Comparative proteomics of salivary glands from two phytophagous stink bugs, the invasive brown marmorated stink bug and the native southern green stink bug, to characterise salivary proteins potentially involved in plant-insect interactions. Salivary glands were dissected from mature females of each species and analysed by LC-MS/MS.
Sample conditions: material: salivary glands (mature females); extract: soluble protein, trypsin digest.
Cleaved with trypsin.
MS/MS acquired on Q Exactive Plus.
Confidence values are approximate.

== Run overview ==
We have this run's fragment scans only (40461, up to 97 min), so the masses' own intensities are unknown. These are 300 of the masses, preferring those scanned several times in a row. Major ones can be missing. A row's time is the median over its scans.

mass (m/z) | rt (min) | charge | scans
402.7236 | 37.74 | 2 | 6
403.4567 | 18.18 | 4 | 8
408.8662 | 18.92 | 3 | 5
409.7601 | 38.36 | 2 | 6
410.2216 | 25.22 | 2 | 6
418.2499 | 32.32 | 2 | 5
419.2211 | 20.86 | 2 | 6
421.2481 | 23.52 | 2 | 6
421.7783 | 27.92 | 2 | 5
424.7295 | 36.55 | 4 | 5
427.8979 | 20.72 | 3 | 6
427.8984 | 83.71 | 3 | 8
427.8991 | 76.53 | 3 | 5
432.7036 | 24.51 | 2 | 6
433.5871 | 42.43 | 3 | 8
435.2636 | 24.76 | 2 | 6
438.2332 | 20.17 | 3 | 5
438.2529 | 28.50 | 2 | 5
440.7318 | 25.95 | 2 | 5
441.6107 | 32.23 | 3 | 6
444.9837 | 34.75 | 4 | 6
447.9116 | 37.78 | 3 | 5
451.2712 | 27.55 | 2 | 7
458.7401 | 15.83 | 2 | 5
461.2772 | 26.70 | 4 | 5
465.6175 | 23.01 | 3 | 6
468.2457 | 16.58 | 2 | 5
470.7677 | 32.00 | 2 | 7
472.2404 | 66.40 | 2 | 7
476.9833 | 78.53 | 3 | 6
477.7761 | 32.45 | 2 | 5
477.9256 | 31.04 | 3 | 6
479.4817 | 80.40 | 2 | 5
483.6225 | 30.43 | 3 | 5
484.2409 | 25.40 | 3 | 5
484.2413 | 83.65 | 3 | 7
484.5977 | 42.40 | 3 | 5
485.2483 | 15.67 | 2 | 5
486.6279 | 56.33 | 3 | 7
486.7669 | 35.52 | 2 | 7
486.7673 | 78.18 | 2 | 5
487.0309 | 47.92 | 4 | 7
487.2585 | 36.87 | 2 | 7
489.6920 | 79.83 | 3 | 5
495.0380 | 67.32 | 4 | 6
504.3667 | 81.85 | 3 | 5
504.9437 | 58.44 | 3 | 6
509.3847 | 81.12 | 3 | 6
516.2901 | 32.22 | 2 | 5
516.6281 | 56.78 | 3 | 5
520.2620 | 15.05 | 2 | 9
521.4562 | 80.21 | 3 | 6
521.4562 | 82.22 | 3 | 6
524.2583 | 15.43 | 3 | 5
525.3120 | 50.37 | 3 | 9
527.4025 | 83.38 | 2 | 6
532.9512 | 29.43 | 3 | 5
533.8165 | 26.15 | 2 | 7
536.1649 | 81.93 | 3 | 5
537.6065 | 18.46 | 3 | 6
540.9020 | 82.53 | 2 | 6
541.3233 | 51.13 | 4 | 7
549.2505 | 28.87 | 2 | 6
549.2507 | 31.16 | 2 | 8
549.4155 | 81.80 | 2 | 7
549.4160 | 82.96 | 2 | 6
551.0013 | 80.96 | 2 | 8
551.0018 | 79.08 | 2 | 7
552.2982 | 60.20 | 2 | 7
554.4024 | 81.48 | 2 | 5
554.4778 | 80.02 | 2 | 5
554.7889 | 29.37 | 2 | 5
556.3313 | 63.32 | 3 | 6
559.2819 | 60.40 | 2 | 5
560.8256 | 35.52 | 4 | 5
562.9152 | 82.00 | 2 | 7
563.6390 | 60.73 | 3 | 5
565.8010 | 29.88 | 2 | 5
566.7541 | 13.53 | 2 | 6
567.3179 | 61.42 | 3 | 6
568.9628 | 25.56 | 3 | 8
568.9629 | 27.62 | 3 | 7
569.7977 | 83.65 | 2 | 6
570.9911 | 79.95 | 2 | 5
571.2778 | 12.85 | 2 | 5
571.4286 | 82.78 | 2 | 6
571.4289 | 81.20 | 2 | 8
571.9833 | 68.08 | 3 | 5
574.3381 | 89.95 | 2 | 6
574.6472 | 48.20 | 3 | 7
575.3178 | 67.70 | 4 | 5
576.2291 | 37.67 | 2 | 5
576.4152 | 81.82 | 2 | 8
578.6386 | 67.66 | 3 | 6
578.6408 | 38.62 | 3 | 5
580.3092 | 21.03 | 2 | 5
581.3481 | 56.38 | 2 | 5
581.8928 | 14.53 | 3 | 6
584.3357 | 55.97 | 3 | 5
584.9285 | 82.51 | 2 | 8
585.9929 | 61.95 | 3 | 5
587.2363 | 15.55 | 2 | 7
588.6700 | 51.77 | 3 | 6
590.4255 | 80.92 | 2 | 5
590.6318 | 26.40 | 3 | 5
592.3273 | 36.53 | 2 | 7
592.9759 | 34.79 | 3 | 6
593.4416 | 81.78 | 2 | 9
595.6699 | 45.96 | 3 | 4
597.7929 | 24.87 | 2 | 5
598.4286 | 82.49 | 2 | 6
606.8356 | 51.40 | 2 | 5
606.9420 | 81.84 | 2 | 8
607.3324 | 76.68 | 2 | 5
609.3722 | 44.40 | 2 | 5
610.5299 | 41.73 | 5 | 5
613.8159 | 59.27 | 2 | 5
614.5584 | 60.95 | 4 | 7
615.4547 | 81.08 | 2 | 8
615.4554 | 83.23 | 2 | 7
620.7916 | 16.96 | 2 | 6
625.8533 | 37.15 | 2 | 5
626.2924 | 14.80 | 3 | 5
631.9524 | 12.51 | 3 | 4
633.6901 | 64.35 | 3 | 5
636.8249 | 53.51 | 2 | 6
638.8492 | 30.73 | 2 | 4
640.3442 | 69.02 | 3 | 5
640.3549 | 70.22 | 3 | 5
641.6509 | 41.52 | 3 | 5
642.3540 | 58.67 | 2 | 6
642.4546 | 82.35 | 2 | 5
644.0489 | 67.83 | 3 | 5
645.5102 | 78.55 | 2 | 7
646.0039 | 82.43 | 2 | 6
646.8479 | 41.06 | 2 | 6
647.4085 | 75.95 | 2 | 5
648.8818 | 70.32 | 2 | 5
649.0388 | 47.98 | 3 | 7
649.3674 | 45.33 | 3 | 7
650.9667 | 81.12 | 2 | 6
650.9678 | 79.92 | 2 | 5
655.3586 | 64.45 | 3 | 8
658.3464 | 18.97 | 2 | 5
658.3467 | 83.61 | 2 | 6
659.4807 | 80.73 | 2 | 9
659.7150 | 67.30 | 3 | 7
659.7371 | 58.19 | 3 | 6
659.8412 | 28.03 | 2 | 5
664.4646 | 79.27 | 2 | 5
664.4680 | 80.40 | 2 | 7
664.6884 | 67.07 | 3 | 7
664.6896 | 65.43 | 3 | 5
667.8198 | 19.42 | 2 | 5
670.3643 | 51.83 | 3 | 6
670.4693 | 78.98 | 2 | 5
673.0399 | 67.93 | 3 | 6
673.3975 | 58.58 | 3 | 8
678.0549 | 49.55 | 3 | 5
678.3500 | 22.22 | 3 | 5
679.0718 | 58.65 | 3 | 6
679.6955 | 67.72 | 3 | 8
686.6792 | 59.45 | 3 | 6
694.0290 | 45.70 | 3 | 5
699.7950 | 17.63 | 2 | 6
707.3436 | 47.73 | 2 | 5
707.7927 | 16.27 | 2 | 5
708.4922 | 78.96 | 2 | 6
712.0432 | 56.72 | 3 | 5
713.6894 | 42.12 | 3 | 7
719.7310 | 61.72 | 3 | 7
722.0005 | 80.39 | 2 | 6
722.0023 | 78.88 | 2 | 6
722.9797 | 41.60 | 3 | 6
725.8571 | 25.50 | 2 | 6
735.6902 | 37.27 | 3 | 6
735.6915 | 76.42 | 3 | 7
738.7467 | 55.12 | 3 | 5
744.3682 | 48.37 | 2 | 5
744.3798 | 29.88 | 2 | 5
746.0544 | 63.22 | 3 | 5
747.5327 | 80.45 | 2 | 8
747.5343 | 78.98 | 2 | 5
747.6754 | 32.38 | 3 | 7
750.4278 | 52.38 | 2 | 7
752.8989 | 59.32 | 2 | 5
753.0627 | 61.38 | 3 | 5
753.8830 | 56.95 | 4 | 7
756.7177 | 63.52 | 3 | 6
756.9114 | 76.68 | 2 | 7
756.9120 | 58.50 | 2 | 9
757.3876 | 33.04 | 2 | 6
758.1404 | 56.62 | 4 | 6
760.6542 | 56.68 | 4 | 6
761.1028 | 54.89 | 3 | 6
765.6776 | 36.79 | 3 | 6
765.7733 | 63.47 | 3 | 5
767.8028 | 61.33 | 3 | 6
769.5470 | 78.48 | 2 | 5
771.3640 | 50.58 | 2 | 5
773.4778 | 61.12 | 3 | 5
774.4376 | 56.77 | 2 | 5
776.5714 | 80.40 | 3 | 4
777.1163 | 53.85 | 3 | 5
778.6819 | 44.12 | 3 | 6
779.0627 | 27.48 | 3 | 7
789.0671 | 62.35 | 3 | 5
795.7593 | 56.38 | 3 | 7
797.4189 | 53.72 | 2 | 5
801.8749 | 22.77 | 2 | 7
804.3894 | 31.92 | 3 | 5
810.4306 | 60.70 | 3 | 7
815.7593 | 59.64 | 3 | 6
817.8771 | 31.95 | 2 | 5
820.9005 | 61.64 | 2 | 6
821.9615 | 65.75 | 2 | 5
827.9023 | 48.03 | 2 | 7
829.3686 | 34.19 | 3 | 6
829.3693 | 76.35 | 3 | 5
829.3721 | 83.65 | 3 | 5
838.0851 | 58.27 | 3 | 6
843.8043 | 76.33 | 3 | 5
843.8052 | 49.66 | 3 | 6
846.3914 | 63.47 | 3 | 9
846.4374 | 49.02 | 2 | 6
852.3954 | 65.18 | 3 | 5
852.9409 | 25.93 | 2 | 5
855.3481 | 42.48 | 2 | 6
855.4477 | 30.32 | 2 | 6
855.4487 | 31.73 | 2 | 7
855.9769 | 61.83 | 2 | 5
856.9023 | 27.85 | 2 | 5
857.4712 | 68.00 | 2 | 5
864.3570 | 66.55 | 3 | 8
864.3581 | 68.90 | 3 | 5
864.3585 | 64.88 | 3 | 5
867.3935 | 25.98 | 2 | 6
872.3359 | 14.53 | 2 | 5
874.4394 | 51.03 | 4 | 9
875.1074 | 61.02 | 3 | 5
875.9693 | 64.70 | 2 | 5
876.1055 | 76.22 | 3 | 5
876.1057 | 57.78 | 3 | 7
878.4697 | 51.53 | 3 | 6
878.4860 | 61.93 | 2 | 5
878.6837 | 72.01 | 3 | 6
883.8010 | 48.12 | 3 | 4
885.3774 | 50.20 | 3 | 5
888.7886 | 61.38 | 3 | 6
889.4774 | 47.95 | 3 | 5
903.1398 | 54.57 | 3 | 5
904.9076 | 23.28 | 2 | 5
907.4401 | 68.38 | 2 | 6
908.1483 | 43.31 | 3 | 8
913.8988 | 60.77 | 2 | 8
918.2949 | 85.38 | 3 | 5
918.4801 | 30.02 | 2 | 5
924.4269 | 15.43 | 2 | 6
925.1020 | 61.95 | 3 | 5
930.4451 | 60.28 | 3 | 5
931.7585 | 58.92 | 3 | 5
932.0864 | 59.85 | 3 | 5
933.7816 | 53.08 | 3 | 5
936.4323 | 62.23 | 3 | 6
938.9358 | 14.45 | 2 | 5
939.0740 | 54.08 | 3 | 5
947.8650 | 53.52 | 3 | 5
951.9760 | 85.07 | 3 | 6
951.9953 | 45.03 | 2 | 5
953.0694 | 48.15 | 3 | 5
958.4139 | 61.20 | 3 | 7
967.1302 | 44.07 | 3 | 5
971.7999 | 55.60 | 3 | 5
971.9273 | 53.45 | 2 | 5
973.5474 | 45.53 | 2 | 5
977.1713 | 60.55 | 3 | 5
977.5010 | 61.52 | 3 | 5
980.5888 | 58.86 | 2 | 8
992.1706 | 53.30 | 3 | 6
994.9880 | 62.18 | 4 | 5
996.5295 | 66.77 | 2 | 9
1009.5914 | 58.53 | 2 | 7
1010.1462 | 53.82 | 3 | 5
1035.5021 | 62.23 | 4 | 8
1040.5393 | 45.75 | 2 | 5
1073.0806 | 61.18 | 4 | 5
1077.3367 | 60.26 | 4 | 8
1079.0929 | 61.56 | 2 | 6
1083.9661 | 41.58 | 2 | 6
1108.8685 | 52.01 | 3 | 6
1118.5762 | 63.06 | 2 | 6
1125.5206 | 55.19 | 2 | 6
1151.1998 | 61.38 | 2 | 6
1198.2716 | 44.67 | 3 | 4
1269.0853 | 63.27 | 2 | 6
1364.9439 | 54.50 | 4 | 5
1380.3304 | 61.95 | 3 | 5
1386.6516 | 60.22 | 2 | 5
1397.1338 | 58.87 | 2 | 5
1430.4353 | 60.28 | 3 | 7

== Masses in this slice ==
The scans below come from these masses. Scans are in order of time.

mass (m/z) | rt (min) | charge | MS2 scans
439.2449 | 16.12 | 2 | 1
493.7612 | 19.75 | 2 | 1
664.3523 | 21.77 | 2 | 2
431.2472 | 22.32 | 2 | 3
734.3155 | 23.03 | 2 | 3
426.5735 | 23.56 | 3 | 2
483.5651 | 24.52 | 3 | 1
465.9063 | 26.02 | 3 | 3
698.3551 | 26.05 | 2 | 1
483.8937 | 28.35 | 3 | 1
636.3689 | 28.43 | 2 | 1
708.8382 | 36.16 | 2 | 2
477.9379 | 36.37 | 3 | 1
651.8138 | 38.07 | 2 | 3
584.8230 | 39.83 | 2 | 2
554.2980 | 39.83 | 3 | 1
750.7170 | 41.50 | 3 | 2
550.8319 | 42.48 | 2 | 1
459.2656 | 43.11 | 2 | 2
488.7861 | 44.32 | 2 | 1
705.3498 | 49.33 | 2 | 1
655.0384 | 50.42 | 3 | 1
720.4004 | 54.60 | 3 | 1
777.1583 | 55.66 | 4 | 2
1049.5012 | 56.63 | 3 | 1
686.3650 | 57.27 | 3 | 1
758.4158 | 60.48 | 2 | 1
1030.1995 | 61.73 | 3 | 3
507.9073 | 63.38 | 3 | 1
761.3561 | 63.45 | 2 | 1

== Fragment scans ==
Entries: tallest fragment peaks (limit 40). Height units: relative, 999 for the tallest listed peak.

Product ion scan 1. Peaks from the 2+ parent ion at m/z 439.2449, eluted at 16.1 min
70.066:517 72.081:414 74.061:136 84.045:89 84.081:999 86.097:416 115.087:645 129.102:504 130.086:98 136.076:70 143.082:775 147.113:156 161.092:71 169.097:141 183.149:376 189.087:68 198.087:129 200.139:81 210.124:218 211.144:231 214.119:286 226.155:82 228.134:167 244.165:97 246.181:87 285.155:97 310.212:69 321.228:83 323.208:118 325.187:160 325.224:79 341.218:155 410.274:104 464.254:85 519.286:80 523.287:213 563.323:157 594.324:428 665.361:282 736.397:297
Fragment ions: 147.113 [y1], 464.254 [y4], 563.323 [y5], 129.102 [y1-H2O], 130.086 [y1-NH3], 198.087 [b3-H2O], 72.081 [immonium V], 84.081 [immonium K-NH3], 86.097 [immonium L/I]
Best candidate: GSAVVLM(+15.99)GK, fairly confident

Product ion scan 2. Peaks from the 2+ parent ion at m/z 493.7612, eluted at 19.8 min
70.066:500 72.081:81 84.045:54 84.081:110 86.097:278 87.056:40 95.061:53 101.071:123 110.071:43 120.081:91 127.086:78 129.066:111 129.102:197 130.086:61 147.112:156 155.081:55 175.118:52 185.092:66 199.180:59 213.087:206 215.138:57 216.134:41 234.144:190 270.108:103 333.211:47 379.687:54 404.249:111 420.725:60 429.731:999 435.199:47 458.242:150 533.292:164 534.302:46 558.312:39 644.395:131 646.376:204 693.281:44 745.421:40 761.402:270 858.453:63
Fragment ions: 147.112 [y1], 234.144 [y2], 333.211 [y3], 404.249 [y4], 533.292 [y5], 646.376 [y6], 761.402 [y7], 858.453 [y8], 429.731 [y8^2], 458.242 [y9^2], 129.066 [b2], 129.102 [y1-H2O], 130.086 [y1-NH3], 216.134 [y2-H2O], 420.725 [y8-H2O^2], 101.071 [a2], 127.086 [GP-CO internal], 155.081 [GP internal], 185.092 [PD-CO internal], 213.087 [PD internal], 270.108 [GPD internal], 70.066 [immonium P], 72.081 [immonium V], 84.045 [immonium E-H2O], 84.081 [immonium K-NH3], 86.097 [immonium L/I]
Best candidate: AGPDLEAVSK, confident

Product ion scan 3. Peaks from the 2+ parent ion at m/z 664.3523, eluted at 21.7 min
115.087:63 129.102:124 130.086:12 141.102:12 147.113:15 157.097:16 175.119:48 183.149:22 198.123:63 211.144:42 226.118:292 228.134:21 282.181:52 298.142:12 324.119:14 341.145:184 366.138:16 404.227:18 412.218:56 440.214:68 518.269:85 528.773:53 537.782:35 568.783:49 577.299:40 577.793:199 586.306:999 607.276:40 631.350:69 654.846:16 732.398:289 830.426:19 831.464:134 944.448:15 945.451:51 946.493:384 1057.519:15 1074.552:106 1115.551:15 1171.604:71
Fragment ions: 175.119 [y1], 404.227 [y3], 518.269 [y4], 631.350 [y5], 732.398 [y6], 831.464 [y7], 946.493 [y8], 1074.552 [y9], 537.782 [y9^2], 1171.604 [y10], 586.306 [y10^2], 157.097 [b2], 1057.519 [y9-NH3], 528.773 [y9-H2O^2], 577.299 [y10-H2O^2], 577.793 [y10-NH3^2], 129.102 [a2], 198.123 [PQ-CO internal], 226.118 [PQ internal], 228.134 [LN internal], 341.145 [PQD internal], 440.214 [VPQD internal]
Best candidate: GVPQDVTLNTQR, confident

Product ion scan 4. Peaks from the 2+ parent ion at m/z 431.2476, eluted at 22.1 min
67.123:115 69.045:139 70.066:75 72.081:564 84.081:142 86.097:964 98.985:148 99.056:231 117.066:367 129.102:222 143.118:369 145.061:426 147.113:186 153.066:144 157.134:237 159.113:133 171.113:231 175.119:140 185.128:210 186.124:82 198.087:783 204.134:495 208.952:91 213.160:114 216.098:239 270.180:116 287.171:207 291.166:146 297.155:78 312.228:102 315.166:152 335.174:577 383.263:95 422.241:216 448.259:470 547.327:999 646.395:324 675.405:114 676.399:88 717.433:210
Compared with scan 1, this peptide measures about 15.99 Da lighter. The peaks in common include scan 1's y1. Moved by the same mass: scan 1's y4 to 448.259, y5 to 547.327.
Fragment ions: 147.113 [y1], 204.134 [y2], 335.174 [y3], 448.259 [y4], 547.327 [y5], 646.395 [y6], 717.433 [y7], 145.061 [b2], 216.098 [b3], 315.166 [b4], 129.102 [y1-H2O], 186.124 [y2-H2O], 198.087 [b3-H2O], 297.155 [b4-H2O], 117.066 [a2], 287.171 [a4], 422.241 [parent-H2O^2], 143.118 [AV-CO internal], 171.113 [AV internal], 213.160 [VL internal], 270.180 [AVV internal], 312.228 [VVL internal], 383.263 [AVVL internal], 72.081 [immonium V], 84.081 [immonium K-NH3], 86.097 [immonium L/I]
Best candidate: GSAVVLMGK, confident

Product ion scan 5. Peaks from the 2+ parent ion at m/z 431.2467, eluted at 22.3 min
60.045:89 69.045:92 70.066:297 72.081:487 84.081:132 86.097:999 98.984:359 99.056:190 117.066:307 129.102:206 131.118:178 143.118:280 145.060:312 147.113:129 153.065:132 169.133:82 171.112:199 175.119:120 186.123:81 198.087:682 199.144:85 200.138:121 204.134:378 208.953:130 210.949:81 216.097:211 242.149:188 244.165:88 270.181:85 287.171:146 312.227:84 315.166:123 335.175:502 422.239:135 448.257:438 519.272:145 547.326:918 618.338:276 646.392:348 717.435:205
Same precursor as scan 4 and at about the same time. The peaks in common include that scan's b4, y1, y2, y3, y4, y5, y6 and y7.
Fragment ions: 147.113 [y1], 204.134 [y2], 335.175 [y3], 448.257 [y4], 547.326 [y5], 646.392 [y6], 717.435 [y7], 145.060 [b2], 216.097 [b3], 315.166 [b4], 129.102 [y1-H2O], 186.123 [y2-H2O], 198.087 [b3-H2O], 117.066 [a2], 287.171 [a4], 422.239 [parent-H2O^2], 143.118 [AV-CO internal], 171.112 [AV internal], 199.144 [VV internal], 270.181 [AVV internal], 312.227 [VVL internal], 60.045 [immonium S], 72.081 [immonium V], 84.081 [immonium K-NH3], 86.097 [immonium L/I]
Best candidate: GSAVVLMGK, confident

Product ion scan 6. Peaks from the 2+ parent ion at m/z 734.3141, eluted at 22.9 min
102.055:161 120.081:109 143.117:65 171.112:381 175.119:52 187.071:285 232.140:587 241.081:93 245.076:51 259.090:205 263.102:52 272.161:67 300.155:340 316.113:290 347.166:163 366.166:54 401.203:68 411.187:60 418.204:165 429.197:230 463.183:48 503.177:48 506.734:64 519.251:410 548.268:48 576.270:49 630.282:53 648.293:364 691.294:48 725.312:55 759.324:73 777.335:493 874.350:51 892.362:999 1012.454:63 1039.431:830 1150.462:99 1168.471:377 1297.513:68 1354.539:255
Fragment ions: 175.119 [y1], 232.140 [y2], 347.166 [y3], 418.204 [y4], 519.251 [y5], 648.293 [y6], 777.335 [y7], 892.362 [y8], 1039.431 [y9], 1168.471 [y10], 1297.513 [y11], 1354.539 [y12], 171.112 [b2], 300.155 [b3], 429.197 [b4], 576.270 [b5], 691.294 [b6], 630.282 [y6-H2O], 759.324 [y7-H2O], 874.350 [y8-H2O], 1150.462 [y10-H2O], 411.187 [b4-H2O], 143.117 [a2], 272.161 [a3], 401.203 [a4], 548.268 [a5], 725.312 [parent-H2O^2], 187.071 [GE internal], 241.081 [EE-H2O internal], 245.076 [DE internal], 259.090 [EE internal], 263.102 [FD internal], 316.113 [GEE internal], 463.183 [GEEF internal], 102.055 [immonium E], 120.081 [immonium F]
Best candidate: LGEEFDEETADGR, confident

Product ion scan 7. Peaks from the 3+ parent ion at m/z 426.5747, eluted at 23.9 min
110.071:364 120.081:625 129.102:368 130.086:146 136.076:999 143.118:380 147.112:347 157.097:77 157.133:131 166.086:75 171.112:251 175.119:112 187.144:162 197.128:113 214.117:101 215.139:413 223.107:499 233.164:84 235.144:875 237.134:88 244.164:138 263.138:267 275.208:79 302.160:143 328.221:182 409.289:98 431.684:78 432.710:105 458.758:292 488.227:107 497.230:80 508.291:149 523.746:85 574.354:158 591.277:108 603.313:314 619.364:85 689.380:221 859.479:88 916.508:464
Fragment ions: 147.112 [y1], 275.208 [y2], 574.354 [y5], 689.380 [y6], 859.479 [y8], 916.508 [y9], 458.758 [y9^2], 508.291 [y10^2], 263.138 [b2], 129.102 [y1-H2O], 130.086 [y1-NH3], 235.144 [a2], 143.118 [GL-CO internal], 157.097 [VG internal], 171.112 [GL internal], 214.117 [VGG internal], 136.076 [immonium Y]
Best candidate: VYVGGLDGEIKK, confident

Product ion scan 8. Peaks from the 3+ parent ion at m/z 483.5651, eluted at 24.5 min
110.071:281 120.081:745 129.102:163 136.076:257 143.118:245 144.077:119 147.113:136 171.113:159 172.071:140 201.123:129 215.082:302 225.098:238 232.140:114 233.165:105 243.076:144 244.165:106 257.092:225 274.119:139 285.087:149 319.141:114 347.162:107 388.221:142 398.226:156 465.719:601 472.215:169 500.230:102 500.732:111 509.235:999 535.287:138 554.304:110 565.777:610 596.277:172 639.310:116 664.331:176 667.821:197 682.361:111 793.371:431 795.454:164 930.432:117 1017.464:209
Fragment ions: 147.113 [y1], 244.165 [y2], 388.221 [y4], 535.287 [y5], 664.331 [y6], 793.371 [y7], 930.432 [y8], 465.719 [y8^2], 1017.464 [y9], 509.235 [y9^2], 565.777 [y10^2], 639.310 [y11^2], 667.821 [y12^2], 172.071 [b2], 319.141 [b3], 129.102 [y1-H2O], 500.230 [y9-H2O^2], 144.077 [a2], 201.123 [IS internal], 225.098 [SH internal], 110.071 [immonium H], 120.081 [immonium F], 500.732 [y9-H2O^2 isotope]
Best candidate: NGFISHEEFSGPK, confident

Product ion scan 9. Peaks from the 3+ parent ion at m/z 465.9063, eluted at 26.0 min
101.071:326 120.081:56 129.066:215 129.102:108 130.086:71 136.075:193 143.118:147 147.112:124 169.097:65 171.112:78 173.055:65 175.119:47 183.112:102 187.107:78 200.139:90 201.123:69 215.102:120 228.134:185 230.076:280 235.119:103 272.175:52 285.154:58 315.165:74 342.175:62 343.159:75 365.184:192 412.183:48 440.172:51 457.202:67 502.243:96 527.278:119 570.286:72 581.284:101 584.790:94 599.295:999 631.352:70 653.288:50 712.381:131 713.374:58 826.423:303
Fragment ions: 147.112 [y1], 365.184 [y3], 502.243 [y4], 599.295 [y5], 712.381 [y6], 826.423 [y7], 527.278 [y10^2], 584.790 [y11^2], 129.066 [b2], 228.134 [b3], 343.159 [b4], 457.202 [b6], 570.286 [b7], 129.102 [y1-H2O], 130.086 [y1-NH3], 581.284 [y5-H2O], 101.071 [a2], 200.139 [a3], 315.165 [a4], 143.118 [AV-CO internal], 171.112 [AV internal], 173.055 [DG internal], 187.107 [VD-CO internal], 215.102 [VD internal], 230.076 [DGG internal], 235.119 [PH internal], 285.154 [GLN internal], 342.175 [GGLN internal]
Best candidate: GAVDGGLNIPHSMK, confident

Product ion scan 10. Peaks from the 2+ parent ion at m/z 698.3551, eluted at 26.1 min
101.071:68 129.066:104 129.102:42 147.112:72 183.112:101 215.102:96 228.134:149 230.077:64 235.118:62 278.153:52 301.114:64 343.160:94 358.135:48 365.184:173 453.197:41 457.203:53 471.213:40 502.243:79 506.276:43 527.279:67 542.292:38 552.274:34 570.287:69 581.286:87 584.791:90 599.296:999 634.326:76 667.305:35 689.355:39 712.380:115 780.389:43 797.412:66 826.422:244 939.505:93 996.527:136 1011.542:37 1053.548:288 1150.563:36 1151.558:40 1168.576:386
Same neutral mass as scan 9, at another charge and at about the same time. Shared peaks include that scan's y1, y3, y4, y5, y6, y7, y10^2 and y11^2.
Fragment ions: 147.112 [y1], 278.153 [y2], 365.184 [y3], 502.243 [y4], 599.296 [y5], 712.380 [y6], 826.422 [y7], 939.505 [y8], 996.527 [y9], 1053.548 [y10], 527.279 [y10^2], 1168.576 [y11], 584.791 [y11^2], 634.326 [y12^2], 129.066 [b2], 228.134 [b3], 343.160 [b4], 457.203 [b6], 570.287 [b7], 797.412 [b9], 129.102 [y1-H2O], 581.286 [y5-H2O], 1150.563 [y11-H2O], 1151.558 [y11-NH3], 552.274 [b7-H2O], 667.305 [b8-NH3], 780.389 [b9-NH3], 101.071 [a2], 542.292 [a7], 689.355 [parent-H2O^2], 215.102 [VD internal], 230.077 [DGG internal], 235.118 [PH internal]
Best candidate: GAVDGGLNIPHSMK, confident

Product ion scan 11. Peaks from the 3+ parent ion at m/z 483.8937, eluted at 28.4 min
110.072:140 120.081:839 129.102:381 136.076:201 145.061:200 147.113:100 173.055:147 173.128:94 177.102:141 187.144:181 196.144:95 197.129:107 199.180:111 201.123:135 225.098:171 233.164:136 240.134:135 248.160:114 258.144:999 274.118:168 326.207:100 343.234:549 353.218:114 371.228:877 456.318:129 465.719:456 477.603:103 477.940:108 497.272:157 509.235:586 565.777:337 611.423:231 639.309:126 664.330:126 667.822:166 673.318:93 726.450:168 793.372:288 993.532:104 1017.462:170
Compared with scan 8, this peptide measures about 0.99 Da heavier. Shared peaks include scan 8's y6, y7, y8^2, y9, y9^2, y10^2, y11^2 and y12^2. Shifted by that mass: scan 8's b2 to 173.055.
Fragment ions: 147.113 [y1], 664.330 [y6], 793.372 [y7], 465.719 [y8^2], 1017.462 [y9], 509.235 [y9^2], 565.777 [y10^2], 639.309 [y11^2], 667.822 [y12^2], 173.055 [b2], 129.102 [y1-H2O], 145.061 [a2], 110.072 [immonium H], 120.081 [immonium F]
Best candidate: N(+0.98)GFISHEEFSGPK, confident

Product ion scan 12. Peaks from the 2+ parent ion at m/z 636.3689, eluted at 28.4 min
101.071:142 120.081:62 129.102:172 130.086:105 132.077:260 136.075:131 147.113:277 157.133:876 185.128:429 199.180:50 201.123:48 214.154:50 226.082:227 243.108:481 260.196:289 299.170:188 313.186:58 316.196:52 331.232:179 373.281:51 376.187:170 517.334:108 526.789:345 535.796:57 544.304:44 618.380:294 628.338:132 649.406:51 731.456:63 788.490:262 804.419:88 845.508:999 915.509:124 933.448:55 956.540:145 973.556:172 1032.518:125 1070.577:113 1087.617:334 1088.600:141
Fragment ions: 147.113 [y1], 260.196 [y2], 331.232 [y3], 517.334 [y5], 618.380 [y6], 731.456 [y7], 788.490 [y8], 845.508 [y9], 973.556 [y10], 1087.617 [y11], 544.304 [y11^2], 185.128 [b2], 299.170 [b3], 129.102 [y1-H2O], 130.086 [y1-NH3], 956.540 [y10-NH3], 1070.577 [y11-NH3], 535.796 [y11-NH3^2], 157.133 [a2], 243.108 [NQ internal], 101.071 [immonium Q]
Best candidate: AINQGGLTSVALK, confident

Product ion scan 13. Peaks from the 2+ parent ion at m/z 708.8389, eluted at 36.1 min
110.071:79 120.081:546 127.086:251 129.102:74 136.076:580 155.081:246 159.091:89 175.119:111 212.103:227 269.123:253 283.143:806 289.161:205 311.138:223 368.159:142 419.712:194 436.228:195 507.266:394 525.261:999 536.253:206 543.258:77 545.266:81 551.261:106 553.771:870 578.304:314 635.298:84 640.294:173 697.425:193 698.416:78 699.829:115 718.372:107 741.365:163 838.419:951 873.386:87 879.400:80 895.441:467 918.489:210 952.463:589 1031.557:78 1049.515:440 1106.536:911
Fragment ions: 175.119 [y1], 289.161 [y3], 436.228 [y4], 507.266 [y5], 578.304 [y6], 741.365 [y7], 838.419 [y8], 419.712 [y8^2], 895.441 [y9], 952.463 [y10], 1049.515 [y11], 525.261 [y11^2], 1106.536 [y12], 553.771 [y12^2], 635.298 [y13^2], 311.138 [b2], 368.159 [b3], 283.143 [a2], 699.829 [parent-H2O^2], 127.086 [GP-CO internal], 155.081 [GP internal], 212.103 [GPG internal], 269.123 [GPGG internal], 543.258 [PGGPYA internal], 120.081 [immonium F], 136.076 [immonium Y]
Best candidate: FYGPGGPYAAFGGR, confident

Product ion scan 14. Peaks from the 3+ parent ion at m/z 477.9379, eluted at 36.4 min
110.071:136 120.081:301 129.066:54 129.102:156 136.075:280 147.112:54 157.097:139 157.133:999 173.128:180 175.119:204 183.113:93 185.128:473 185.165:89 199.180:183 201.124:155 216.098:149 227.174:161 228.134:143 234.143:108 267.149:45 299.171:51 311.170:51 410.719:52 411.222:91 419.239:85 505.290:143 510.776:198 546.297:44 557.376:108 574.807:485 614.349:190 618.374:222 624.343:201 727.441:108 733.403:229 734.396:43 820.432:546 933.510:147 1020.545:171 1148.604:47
Fragment ions: 175.119 [y1], 505.290 [y4], 618.374 [y5], 733.403 [y6], 820.432 [y7], 410.719 [y7^2], 933.510 [y8], 1020.545 [y9], 510.776 [y9^2], 546.297 [y10^2], 1148.604 [y11], 574.807 [y11^2], 624.343 [y12^2], 185.128 [b2], 157.133 [a2], 129.066 [GA internal], 129.102 [VG-CO internal], 157.097 [VG internal], 173.128 [SL-CO internal], 183.113 [SL-H2O internal], 201.124 [SL internal], 216.098 [GAS internal], 228.134 [VGA internal]
Best candidate: AIVGASLSDIMAKR, confident

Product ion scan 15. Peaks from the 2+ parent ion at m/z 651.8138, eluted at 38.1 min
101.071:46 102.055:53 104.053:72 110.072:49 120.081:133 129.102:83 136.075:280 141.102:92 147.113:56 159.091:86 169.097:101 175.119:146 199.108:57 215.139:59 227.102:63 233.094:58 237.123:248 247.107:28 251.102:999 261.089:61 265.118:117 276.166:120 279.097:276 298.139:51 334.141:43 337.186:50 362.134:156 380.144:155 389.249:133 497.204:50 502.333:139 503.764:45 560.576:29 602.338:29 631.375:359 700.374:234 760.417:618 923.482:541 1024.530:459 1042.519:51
Fragment ions: 175.119 [y1], 276.166 [y2], 389.249 [y3], 502.333 [y4], 631.375 [y5], 760.417 [y6], 923.482 [y7], 1024.530 [y8], 279.097 [b2], 380.144 [b3], 503.764 [y8-H2O^2], 261.089 [b2-H2O], 362.134 [b3-H2O], 251.102 [a2], 215.139 [LT internal], 237.123 [YT-CO internal], 247.107 [YT-H2O internal], 265.118 [YT internal], 102.055 [immonium E], 136.075 [immonium Y]
Best candidate: DYTYEELLTR, confident

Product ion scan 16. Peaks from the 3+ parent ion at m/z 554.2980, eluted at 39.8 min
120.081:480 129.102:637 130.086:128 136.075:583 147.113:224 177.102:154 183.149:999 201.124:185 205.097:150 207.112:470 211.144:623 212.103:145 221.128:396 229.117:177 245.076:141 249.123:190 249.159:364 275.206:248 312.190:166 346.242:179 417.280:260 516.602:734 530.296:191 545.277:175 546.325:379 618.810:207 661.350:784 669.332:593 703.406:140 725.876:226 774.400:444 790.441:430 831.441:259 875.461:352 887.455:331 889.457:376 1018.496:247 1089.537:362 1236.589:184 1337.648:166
Fragment ions: 147.113 [y1], 275.206 [y2], 346.242 [y3], 417.280 [y4], 546.325 [y5], 661.350 [y6], 889.457 [y8], 1018.496 [y9], 1089.537 [y10], 545.277 [y10^2], 1236.589 [y11], 618.810 [y11^2], 1337.648 [y12], 669.332 [y12^2], 725.876 [y13^2], 774.400 [y14^2], 516.602 [y14^3], 211.144 [b2], 887.455 [b8], 129.102 [y1-H2O], 130.086 [y1-NH3], 183.149 [a2], 201.124 [DL-CO internal], 221.128 [TF-CO internal], 229.117 [DL internal], 245.076 [ED internal], 249.123 [TF internal], 312.190 [PIT internal], 530.296 [PITFA internal], 120.081 [immonium F]
Best candidate: LPITFAEDLDEAAKK, confident

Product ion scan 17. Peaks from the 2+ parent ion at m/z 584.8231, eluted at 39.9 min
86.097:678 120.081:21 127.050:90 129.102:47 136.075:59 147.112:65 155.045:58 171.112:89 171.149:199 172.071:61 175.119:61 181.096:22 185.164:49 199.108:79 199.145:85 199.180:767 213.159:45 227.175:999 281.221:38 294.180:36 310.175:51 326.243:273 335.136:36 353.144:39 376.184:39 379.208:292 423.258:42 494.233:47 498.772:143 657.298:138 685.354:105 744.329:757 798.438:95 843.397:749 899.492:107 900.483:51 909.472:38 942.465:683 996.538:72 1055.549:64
Fragment ions: 175.119 [y1], 379.208 [y3], 494.233 [y4], 657.298 [y5], 744.329 [y6], 843.397 [y7], 942.465 [y8], 1055.549 [y9], 227.175 [b2], 326.243 [b3], 199.180 [a2], 171.149 [VV-CO internal], 185.164 [LV-CO internal], 199.145 [VV internal], 213.159 [LV internal], 86.097 [immonium L/I], 120.081 [immonium F], 136.075 [immonium Y]
Best candidate: LLVVSYDGFR, confident

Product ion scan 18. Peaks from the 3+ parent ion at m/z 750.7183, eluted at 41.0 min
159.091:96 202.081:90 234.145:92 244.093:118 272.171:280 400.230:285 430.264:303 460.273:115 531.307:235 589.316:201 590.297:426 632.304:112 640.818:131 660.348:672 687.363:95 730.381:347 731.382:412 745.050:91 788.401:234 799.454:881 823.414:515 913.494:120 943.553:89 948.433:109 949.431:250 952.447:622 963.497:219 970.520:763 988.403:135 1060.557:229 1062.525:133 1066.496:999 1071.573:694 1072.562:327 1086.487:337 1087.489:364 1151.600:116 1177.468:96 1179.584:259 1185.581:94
Fragment ions: 460.273 [y4], 589.316 [y5], 799.454 [y7], 400.230 [y7^2], 913.494 [y8], 970.520 [y9], 1071.573 [y10], 531.307 [b4], 660.348 [b5], 823.414 [b6], 952.447 [b7], 1066.496 [b8], 1179.584 [b9], 590.297 [b9^2], 640.818 [b10^2], 632.304 [b10-NH3^2], 745.050 [parent-NH3^3], 244.093 [EN internal]
Best candidate: RVFQEYENLTGNPIEEAIK, confident

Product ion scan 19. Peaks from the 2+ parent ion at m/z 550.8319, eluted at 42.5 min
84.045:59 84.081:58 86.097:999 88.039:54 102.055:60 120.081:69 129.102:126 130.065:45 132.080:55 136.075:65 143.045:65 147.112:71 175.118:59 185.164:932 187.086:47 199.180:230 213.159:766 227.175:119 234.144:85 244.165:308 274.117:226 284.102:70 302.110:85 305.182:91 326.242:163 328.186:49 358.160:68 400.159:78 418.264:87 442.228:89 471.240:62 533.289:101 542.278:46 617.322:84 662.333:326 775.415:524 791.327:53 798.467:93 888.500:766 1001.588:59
Fragment ions: 147.112 [y1], 234.144 [y2], 305.182 [y3], 418.264 [y4], 533.289 [y5], 662.333 [y6], 775.415 [y7], 888.500 [y8], 1001.588 [y9], 213.159 [b2], 326.242 [b3], 129.102 [y1-H2O], 185.164 [a2], 199.180 [LL-CO internal], 227.175 [LL internal], 358.160 [LED internal], 471.240 [LLED internal], 84.045 [immonium E-H2O], 84.081 [immonium K-NH3], 86.097 [immonium L/I], 88.039 [immonium D], 102.055 [immonium E]
Best candidate: VLLLEDLASK, confident

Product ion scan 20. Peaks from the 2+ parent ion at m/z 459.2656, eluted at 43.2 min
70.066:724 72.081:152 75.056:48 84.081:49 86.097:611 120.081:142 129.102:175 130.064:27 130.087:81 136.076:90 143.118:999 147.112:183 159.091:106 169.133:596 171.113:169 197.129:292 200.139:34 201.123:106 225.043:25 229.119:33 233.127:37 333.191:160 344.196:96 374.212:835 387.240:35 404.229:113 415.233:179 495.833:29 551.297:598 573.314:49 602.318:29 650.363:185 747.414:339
Fragment ions: 147.112 [y1], 333.191 [y2], 404.229 [y3], 551.297 [y4], 650.363 [y5], 747.414 [y6], 374.212 [y6^2], 171.113 [b2], 129.102 [y1-H2O], 130.087 [y1-NH3], 143.118 [a2], 169.133 [PV-CO internal], 197.129 [PV internal], 344.196 [PVF internal], 415.233 [PVFA internal], 70.066 [immonium P], 72.081 [immonium V], 84.081 [immonium K-NH3], 86.097 [immonium L/I], 120.081 [immonium F], 159.091 [immonium W]
Best candidate: GIPVFAWK, confident

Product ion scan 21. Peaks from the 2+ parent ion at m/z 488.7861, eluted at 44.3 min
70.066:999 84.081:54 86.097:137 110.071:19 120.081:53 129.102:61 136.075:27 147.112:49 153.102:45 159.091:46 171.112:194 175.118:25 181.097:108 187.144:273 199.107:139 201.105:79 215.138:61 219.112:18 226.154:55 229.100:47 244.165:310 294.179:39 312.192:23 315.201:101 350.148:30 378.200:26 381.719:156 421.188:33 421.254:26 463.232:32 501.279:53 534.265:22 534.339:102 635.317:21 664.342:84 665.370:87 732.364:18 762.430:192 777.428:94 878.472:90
Fragment ions: 175.118 [y1], 421.254 [y3], 534.339 [y4], 762.430 [y6], 381.719 [y6^2], 215.138 [b2], 312.192 [b3], 294.179 [b3-H2O], 187.144 [a2], 201.105 [PM-CO internal], 229.100 [PM internal], 70.066 [immonium P], 86.097 [immonium L/I], 120.081 [immonium F]
Best candidate: TIPMLFVR, fairly confident

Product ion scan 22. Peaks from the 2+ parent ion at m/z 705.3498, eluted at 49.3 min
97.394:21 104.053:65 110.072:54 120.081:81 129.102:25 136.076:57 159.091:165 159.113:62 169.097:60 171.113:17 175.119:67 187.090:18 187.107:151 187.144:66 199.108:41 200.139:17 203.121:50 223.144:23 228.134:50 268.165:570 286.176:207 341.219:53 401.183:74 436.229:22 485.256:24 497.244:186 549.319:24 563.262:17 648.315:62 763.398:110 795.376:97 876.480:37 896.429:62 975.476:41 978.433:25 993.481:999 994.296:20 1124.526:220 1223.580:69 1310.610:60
Fragment ions: 175.119 [y1], 485.256 [y3], 648.315 [y4], 795.376 [y5], 896.429 [y6], 993.481 [y7], 497.244 [y7^2], 1124.526 [y8], 1223.580 [y9], 1310.610 [y10], 187.107 [b2], 286.176 [b3], 975.476 [y7-H2O], 169.097 [b2-H2O], 268.165 [b3-H2O], 159.113 [a2], 171.113 [PT-CO internal], 199.108 [PT internal], 104.053 [immonium M], 120.081 [immonium F], 136.076 [immonium Y]
Best candidate: VSVMPTFYFYR, confident

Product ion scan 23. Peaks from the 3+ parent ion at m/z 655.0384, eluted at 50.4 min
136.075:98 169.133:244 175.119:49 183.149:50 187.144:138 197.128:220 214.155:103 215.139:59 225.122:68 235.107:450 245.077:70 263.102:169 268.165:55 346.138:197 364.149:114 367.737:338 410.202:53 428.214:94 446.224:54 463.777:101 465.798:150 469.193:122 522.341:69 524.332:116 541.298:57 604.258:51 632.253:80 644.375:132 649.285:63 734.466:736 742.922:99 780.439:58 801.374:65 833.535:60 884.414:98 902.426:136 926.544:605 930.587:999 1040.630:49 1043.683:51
Fragment ions: no assignments
Best candidate: unknown

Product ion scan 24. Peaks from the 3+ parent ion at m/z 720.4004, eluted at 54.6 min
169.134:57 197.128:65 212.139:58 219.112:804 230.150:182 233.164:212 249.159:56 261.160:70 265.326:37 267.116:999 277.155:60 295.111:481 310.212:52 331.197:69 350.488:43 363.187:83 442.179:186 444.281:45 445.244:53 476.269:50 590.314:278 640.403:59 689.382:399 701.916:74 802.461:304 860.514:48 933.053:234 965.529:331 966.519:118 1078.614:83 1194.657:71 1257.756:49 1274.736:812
Fragment ions: 363.187 [y3], 476.269 [y4], 590.314 [y5], 689.382 [y6], 802.461 [y7], 965.529 [y8], 1078.614 [y9], 1274.736 [y11], 701.916 [y12^2], 295.111 [b2], 442.179 [b3], 1194.657 [b10], 267.116 [a2], 169.134 [PV-CO internal], 197.128 [PV internal], 212.139 [TK-H2O internal], 230.150 [TK internal], 233.164 [FI-CO internal], 249.159 [IY-CO internal], 261.160 [FI internal], 277.155 [IY internal], 310.212 [PVI internal], 331.197 [TTK internal], 444.281 [ITTK internal]
Best candidate: YMFITTKPVIYLVNLSEK, confident

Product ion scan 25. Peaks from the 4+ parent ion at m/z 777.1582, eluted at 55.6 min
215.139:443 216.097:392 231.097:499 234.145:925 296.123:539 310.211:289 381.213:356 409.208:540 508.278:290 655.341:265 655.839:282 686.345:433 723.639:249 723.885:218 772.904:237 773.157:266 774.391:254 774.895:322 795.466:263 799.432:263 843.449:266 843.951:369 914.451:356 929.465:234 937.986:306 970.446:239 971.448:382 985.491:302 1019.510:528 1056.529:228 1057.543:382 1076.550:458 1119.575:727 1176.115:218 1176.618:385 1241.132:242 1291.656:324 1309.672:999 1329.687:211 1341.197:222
Fragment ions: 234.145 [y2], 686.345 [y6], 799.432 [y7], 914.451 [y8], 985.491 [y9], 1056.529 [y10], 1309.672 [y13], 655.341 [y13^2], 774.391 [y15^2], 937.986 [y18^2], 1019.510 [y19^2], 1119.575 [y21^2], 1176.115 [y22^2], 216.097 [b2], 1291.656 [y13-H2O], 929.465 [y18-NH3^2], 296.123 [b3-NH3], 409.208 [b4-NH3], 508.278 [b5-NH3], 772.904 [parent-NH3^4], 231.097 [TE internal], 310.211 [PLV internal], 655.839 [y13^2 isotope], 773.157 [parent-NH3^4 isotope], 774.895 [y15^2 isotope], 1176.618 [y22^2 isotope]
Best candidate: QSPLVTELSLYDIVHTPGVAADLSHIDSK, fairly confident

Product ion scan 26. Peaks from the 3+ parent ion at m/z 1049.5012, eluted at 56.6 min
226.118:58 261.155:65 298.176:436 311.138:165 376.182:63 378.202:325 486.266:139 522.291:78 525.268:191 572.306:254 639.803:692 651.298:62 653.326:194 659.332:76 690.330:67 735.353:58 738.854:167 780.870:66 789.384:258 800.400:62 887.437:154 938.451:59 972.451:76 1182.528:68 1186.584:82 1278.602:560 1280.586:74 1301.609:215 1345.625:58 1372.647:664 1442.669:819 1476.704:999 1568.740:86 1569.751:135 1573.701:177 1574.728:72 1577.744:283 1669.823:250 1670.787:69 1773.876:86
Fragment ions: 522.291 [y4], 938.451 [y7], 1278.602 [y10], 639.803 [y10^2], 690.330 [y11^2], 1476.704 [y12], 738.854 [y12^2], 1577.744 [y13], 789.384 [y13^2], 1773.876 [y15], 887.437 [y15^2], 653.326 [b5], 800.400 [b6], 972.451 [b8], 1186.584 [b10], 1301.609 [b11], 651.298 [b11^2], 1372.647 [b12], 735.353 [b13^2], 1568.740 [b14], 1669.823 [b15], 780.870 [y13-NH3^2], 226.118 [PQ internal], 298.176 [PVT internal], 1569.751 [b14 isotope]
Best candidate: KFDYVFGDLTDAPVTPTPQDETWDFIK selected as M+1, fairly confident

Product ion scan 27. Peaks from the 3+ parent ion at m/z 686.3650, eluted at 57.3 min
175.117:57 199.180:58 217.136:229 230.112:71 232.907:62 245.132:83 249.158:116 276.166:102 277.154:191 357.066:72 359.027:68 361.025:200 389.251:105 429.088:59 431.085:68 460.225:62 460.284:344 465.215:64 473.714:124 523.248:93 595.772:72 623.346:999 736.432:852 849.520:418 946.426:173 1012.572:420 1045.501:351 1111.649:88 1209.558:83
Fragment ions: 175.117 [y1], 276.166 [y2], 389.251 [y3], 460.284 [y4], 623.346 [y5], 736.432 [y6], 849.520 [y7], 1012.572 [y8], 1111.649 [y9], 245.132 [b2], 946.426 [b9], 473.714 [b9^2], 1045.501 [b10], 523.248 [b10^2], 595.772 [b11-H2O^2], 217.136 [a2], 249.158 [YL-CO internal], 277.154 [YL internal]
Best candidate: MLDDKGNTAVYLLYALTR, confident

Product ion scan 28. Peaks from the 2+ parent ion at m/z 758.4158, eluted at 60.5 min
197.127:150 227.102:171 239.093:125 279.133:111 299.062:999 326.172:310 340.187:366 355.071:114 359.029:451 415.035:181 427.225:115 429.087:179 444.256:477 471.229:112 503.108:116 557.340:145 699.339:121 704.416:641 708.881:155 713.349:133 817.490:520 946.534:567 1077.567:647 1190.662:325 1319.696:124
Fragment ions: 444.256 [y4], 557.340 [y5], 704.416 [y6], 817.490 [y7], 946.534 [y8], 1077.567 [y9], 1190.662 [y10], 1319.696 [y11], 708.881 [y12^2], 197.127 [b2], 326.172 [b3], 699.339 [b6], 427.225 [y4-NH3], 227.102 [PE internal], 340.187 [PEL internal], 471.229 [PELM internal], 713.349 [PELMEI internal]
Best candidate: VPELMEIFLPATR, confident

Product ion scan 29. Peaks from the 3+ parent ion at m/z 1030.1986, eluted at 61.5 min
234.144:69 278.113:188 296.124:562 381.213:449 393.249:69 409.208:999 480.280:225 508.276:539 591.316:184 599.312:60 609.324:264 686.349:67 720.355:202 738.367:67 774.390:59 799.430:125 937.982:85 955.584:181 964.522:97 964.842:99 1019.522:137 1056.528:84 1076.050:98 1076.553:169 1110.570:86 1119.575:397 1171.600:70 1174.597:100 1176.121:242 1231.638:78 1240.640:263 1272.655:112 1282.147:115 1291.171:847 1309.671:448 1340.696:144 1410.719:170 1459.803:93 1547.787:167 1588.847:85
Against scan 25, this peptide measures about 17.03 Da lighter. The peaks in common include that scan's y7, y10, y13, y15^2, y18^2, y19^2, y21^2 and y22^2.
Fragment ions: 234.144 [y2], 599.312 [y5], 686.349 [y6], 799.430 [y7], 1056.528 [y10], 1309.671 [y13], 1410.719 [y14], 1547.787 [y15], 774.390 [y15^2], 937.982 [y18^2], 1019.522 [y19^2], 1076.050 [y20^2], 1119.575 [y21^2], 1176.121 [y22^2], 1240.640 [y23^2], 1291.171 [y24^2], 1340.696 [y25^2], 296.124 [b3], 409.208 [b4], 508.276 [b5], 609.324 [b6], 738.367 [b7], 1110.570 [y21-H2O^2], 1231.638 [y23-H2O^2], 1282.147 [y24-H2O^2], 278.113 [b3-H2O], 591.316 [b6-H2O], 720.355 [b7-H2O], 381.213 [a4], 480.280 [a5], 1076.553 [y20^2 isotope]
Best candidate: (-17.03)-QSPLVTELSLYDIVHTPGVAADLSHIDSK, confident

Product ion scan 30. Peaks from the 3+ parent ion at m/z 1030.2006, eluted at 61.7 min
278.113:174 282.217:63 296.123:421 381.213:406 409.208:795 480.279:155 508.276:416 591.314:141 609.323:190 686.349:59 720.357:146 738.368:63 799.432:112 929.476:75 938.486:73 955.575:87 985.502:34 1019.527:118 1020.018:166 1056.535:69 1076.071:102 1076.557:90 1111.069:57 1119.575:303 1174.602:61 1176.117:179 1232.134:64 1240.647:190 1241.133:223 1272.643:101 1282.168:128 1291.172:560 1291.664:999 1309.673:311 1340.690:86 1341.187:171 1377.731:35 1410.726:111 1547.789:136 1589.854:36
Same precursor as scan 29 and at about the same time. Shared peaks include that scan's y15, y19^2, y20^2, y21^2, y22^2, y23^2, y24^2 and y25^2.
Fragment ions: 686.349 [y6], 799.432 [y7], 985.502 [y9], 1056.535 [y10], 1309.673 [y13], 1410.726 [y14], 1547.789 [y15], 1019.527 [y19^2], 1076.071 [y20^2], 1119.575 [y21^2], 1176.117 [y22^2], 1240.647 [y23^2], 1291.172 [y24^2], 1340.690 [y25^2], 296.123 [b3], 409.208 [b4], 508.276 [b5], 609.323 [b6], 738.368 [b7], 938.486 [b9], 1291.664 [y13-H2O], 929.476 [y18-NH3^2], 1111.069 [y21-NH3^2], 1232.134 [y23-NH3^2], 1282.168 [y24-H2O^2], 278.113 [b3-H2O], 591.314 [b6-H2O], 720.357 [b7-H2O], 381.213 [a4], 480.279 [a5], 1341.187 [y25^2 isotope]
Best candidate: (-17.03)-QSPLVTELSLYDIVHTPGVAADLSHIDSK, confident

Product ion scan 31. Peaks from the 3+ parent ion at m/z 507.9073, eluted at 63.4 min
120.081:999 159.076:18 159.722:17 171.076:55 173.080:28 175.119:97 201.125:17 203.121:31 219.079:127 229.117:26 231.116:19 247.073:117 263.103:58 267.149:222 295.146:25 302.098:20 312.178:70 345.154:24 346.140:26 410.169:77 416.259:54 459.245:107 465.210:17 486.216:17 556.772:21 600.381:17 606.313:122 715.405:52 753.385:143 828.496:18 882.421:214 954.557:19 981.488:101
Fragment ions: 175.119 [y1], 312.178 [y2], 459.245 [y3], 606.313 [y4], 753.385 [y5], 882.421 [y6], 981.488 [y7], 556.772 [y8^2], 295.146 [b2], 410.169 [b3], 267.149 [a2], 201.125 [VE-CO internal], 203.121 [MV-CO internal], 219.079 [DM-CO internal], 229.117 [VE internal], 231.116 [MV internal], 247.073 [DM internal], 263.103 [FD internal], 346.140 [DMV internal], 120.081 [immonium F]
Best candidate: FFDMVEFFFHR, fairly confident

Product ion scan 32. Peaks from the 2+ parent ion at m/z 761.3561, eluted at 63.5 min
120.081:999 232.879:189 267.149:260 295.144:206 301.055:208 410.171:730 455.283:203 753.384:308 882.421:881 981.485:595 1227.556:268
The same neutral mass as scan 31, in a different charge state and at about the same time. Shared peaks include that scan's b2, b3, y5, y6 and y7.
Fragment ions: 753.384 [y5], 882.421 [y6], 981.485 [y7], 1227.556 [y9], 295.144 [b2], 410.171 [b3], 267.149 [a2], 120.081 [immonium F]
Best candidate: FFDMVEFFFHR, confident

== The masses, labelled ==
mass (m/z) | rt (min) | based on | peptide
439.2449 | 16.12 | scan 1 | GSAVVLM(+15.99)GK
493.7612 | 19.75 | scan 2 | AGPDLEAVSK
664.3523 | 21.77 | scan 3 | GVPQDVTLNTQR
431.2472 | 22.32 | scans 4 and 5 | GSAVVLMGK
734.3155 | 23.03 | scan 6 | LGEEFDEETADGR
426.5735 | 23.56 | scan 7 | VYVGGLDGEIKK
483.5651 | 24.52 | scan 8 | NGFISHEEFSGPK
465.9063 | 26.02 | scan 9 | GAVDGGLNIPHSMK
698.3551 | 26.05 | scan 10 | GAVDGGLNIPHSMK
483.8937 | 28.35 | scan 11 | N(+0.98)GFISHEEFSGPK
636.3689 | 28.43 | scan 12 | AINQGGLTSVALK
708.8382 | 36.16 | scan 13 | FYGPGGPYAAFGGR
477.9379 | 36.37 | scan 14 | AIVGASLSDIMAKR
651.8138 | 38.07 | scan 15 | DYTYEELLTR
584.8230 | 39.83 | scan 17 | LLVVSYDGFR
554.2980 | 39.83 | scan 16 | LPITFAEDLDEAAKK
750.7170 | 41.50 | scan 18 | RVFQEYENLTGNPIEEAIK
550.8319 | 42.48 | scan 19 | VLLLEDLASK
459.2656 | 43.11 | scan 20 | GIPVFAWK
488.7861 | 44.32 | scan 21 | TIPMLFVR
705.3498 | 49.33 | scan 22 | VSVMPTFYFYR
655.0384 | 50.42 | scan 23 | not assigned
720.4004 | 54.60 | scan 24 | YMFITTKPVIYLVNLSEK
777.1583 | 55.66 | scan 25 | QSPLVTELSLYDIVHTPGVAADLSHIDSK
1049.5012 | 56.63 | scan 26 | KFDYVFGDLTDAPVTPTPQDETWDFIK selected as M+1
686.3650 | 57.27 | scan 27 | MLDDKGNTAVYLLYALTR
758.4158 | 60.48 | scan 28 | VPELMEIFLPATR
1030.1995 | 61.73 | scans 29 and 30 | (-17.03)-QSPLVTELSLYDIVHTPGVAADLSHIDSK
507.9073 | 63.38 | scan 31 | FFDMVEFFFHR
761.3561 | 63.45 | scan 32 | FFDMVEFFFHR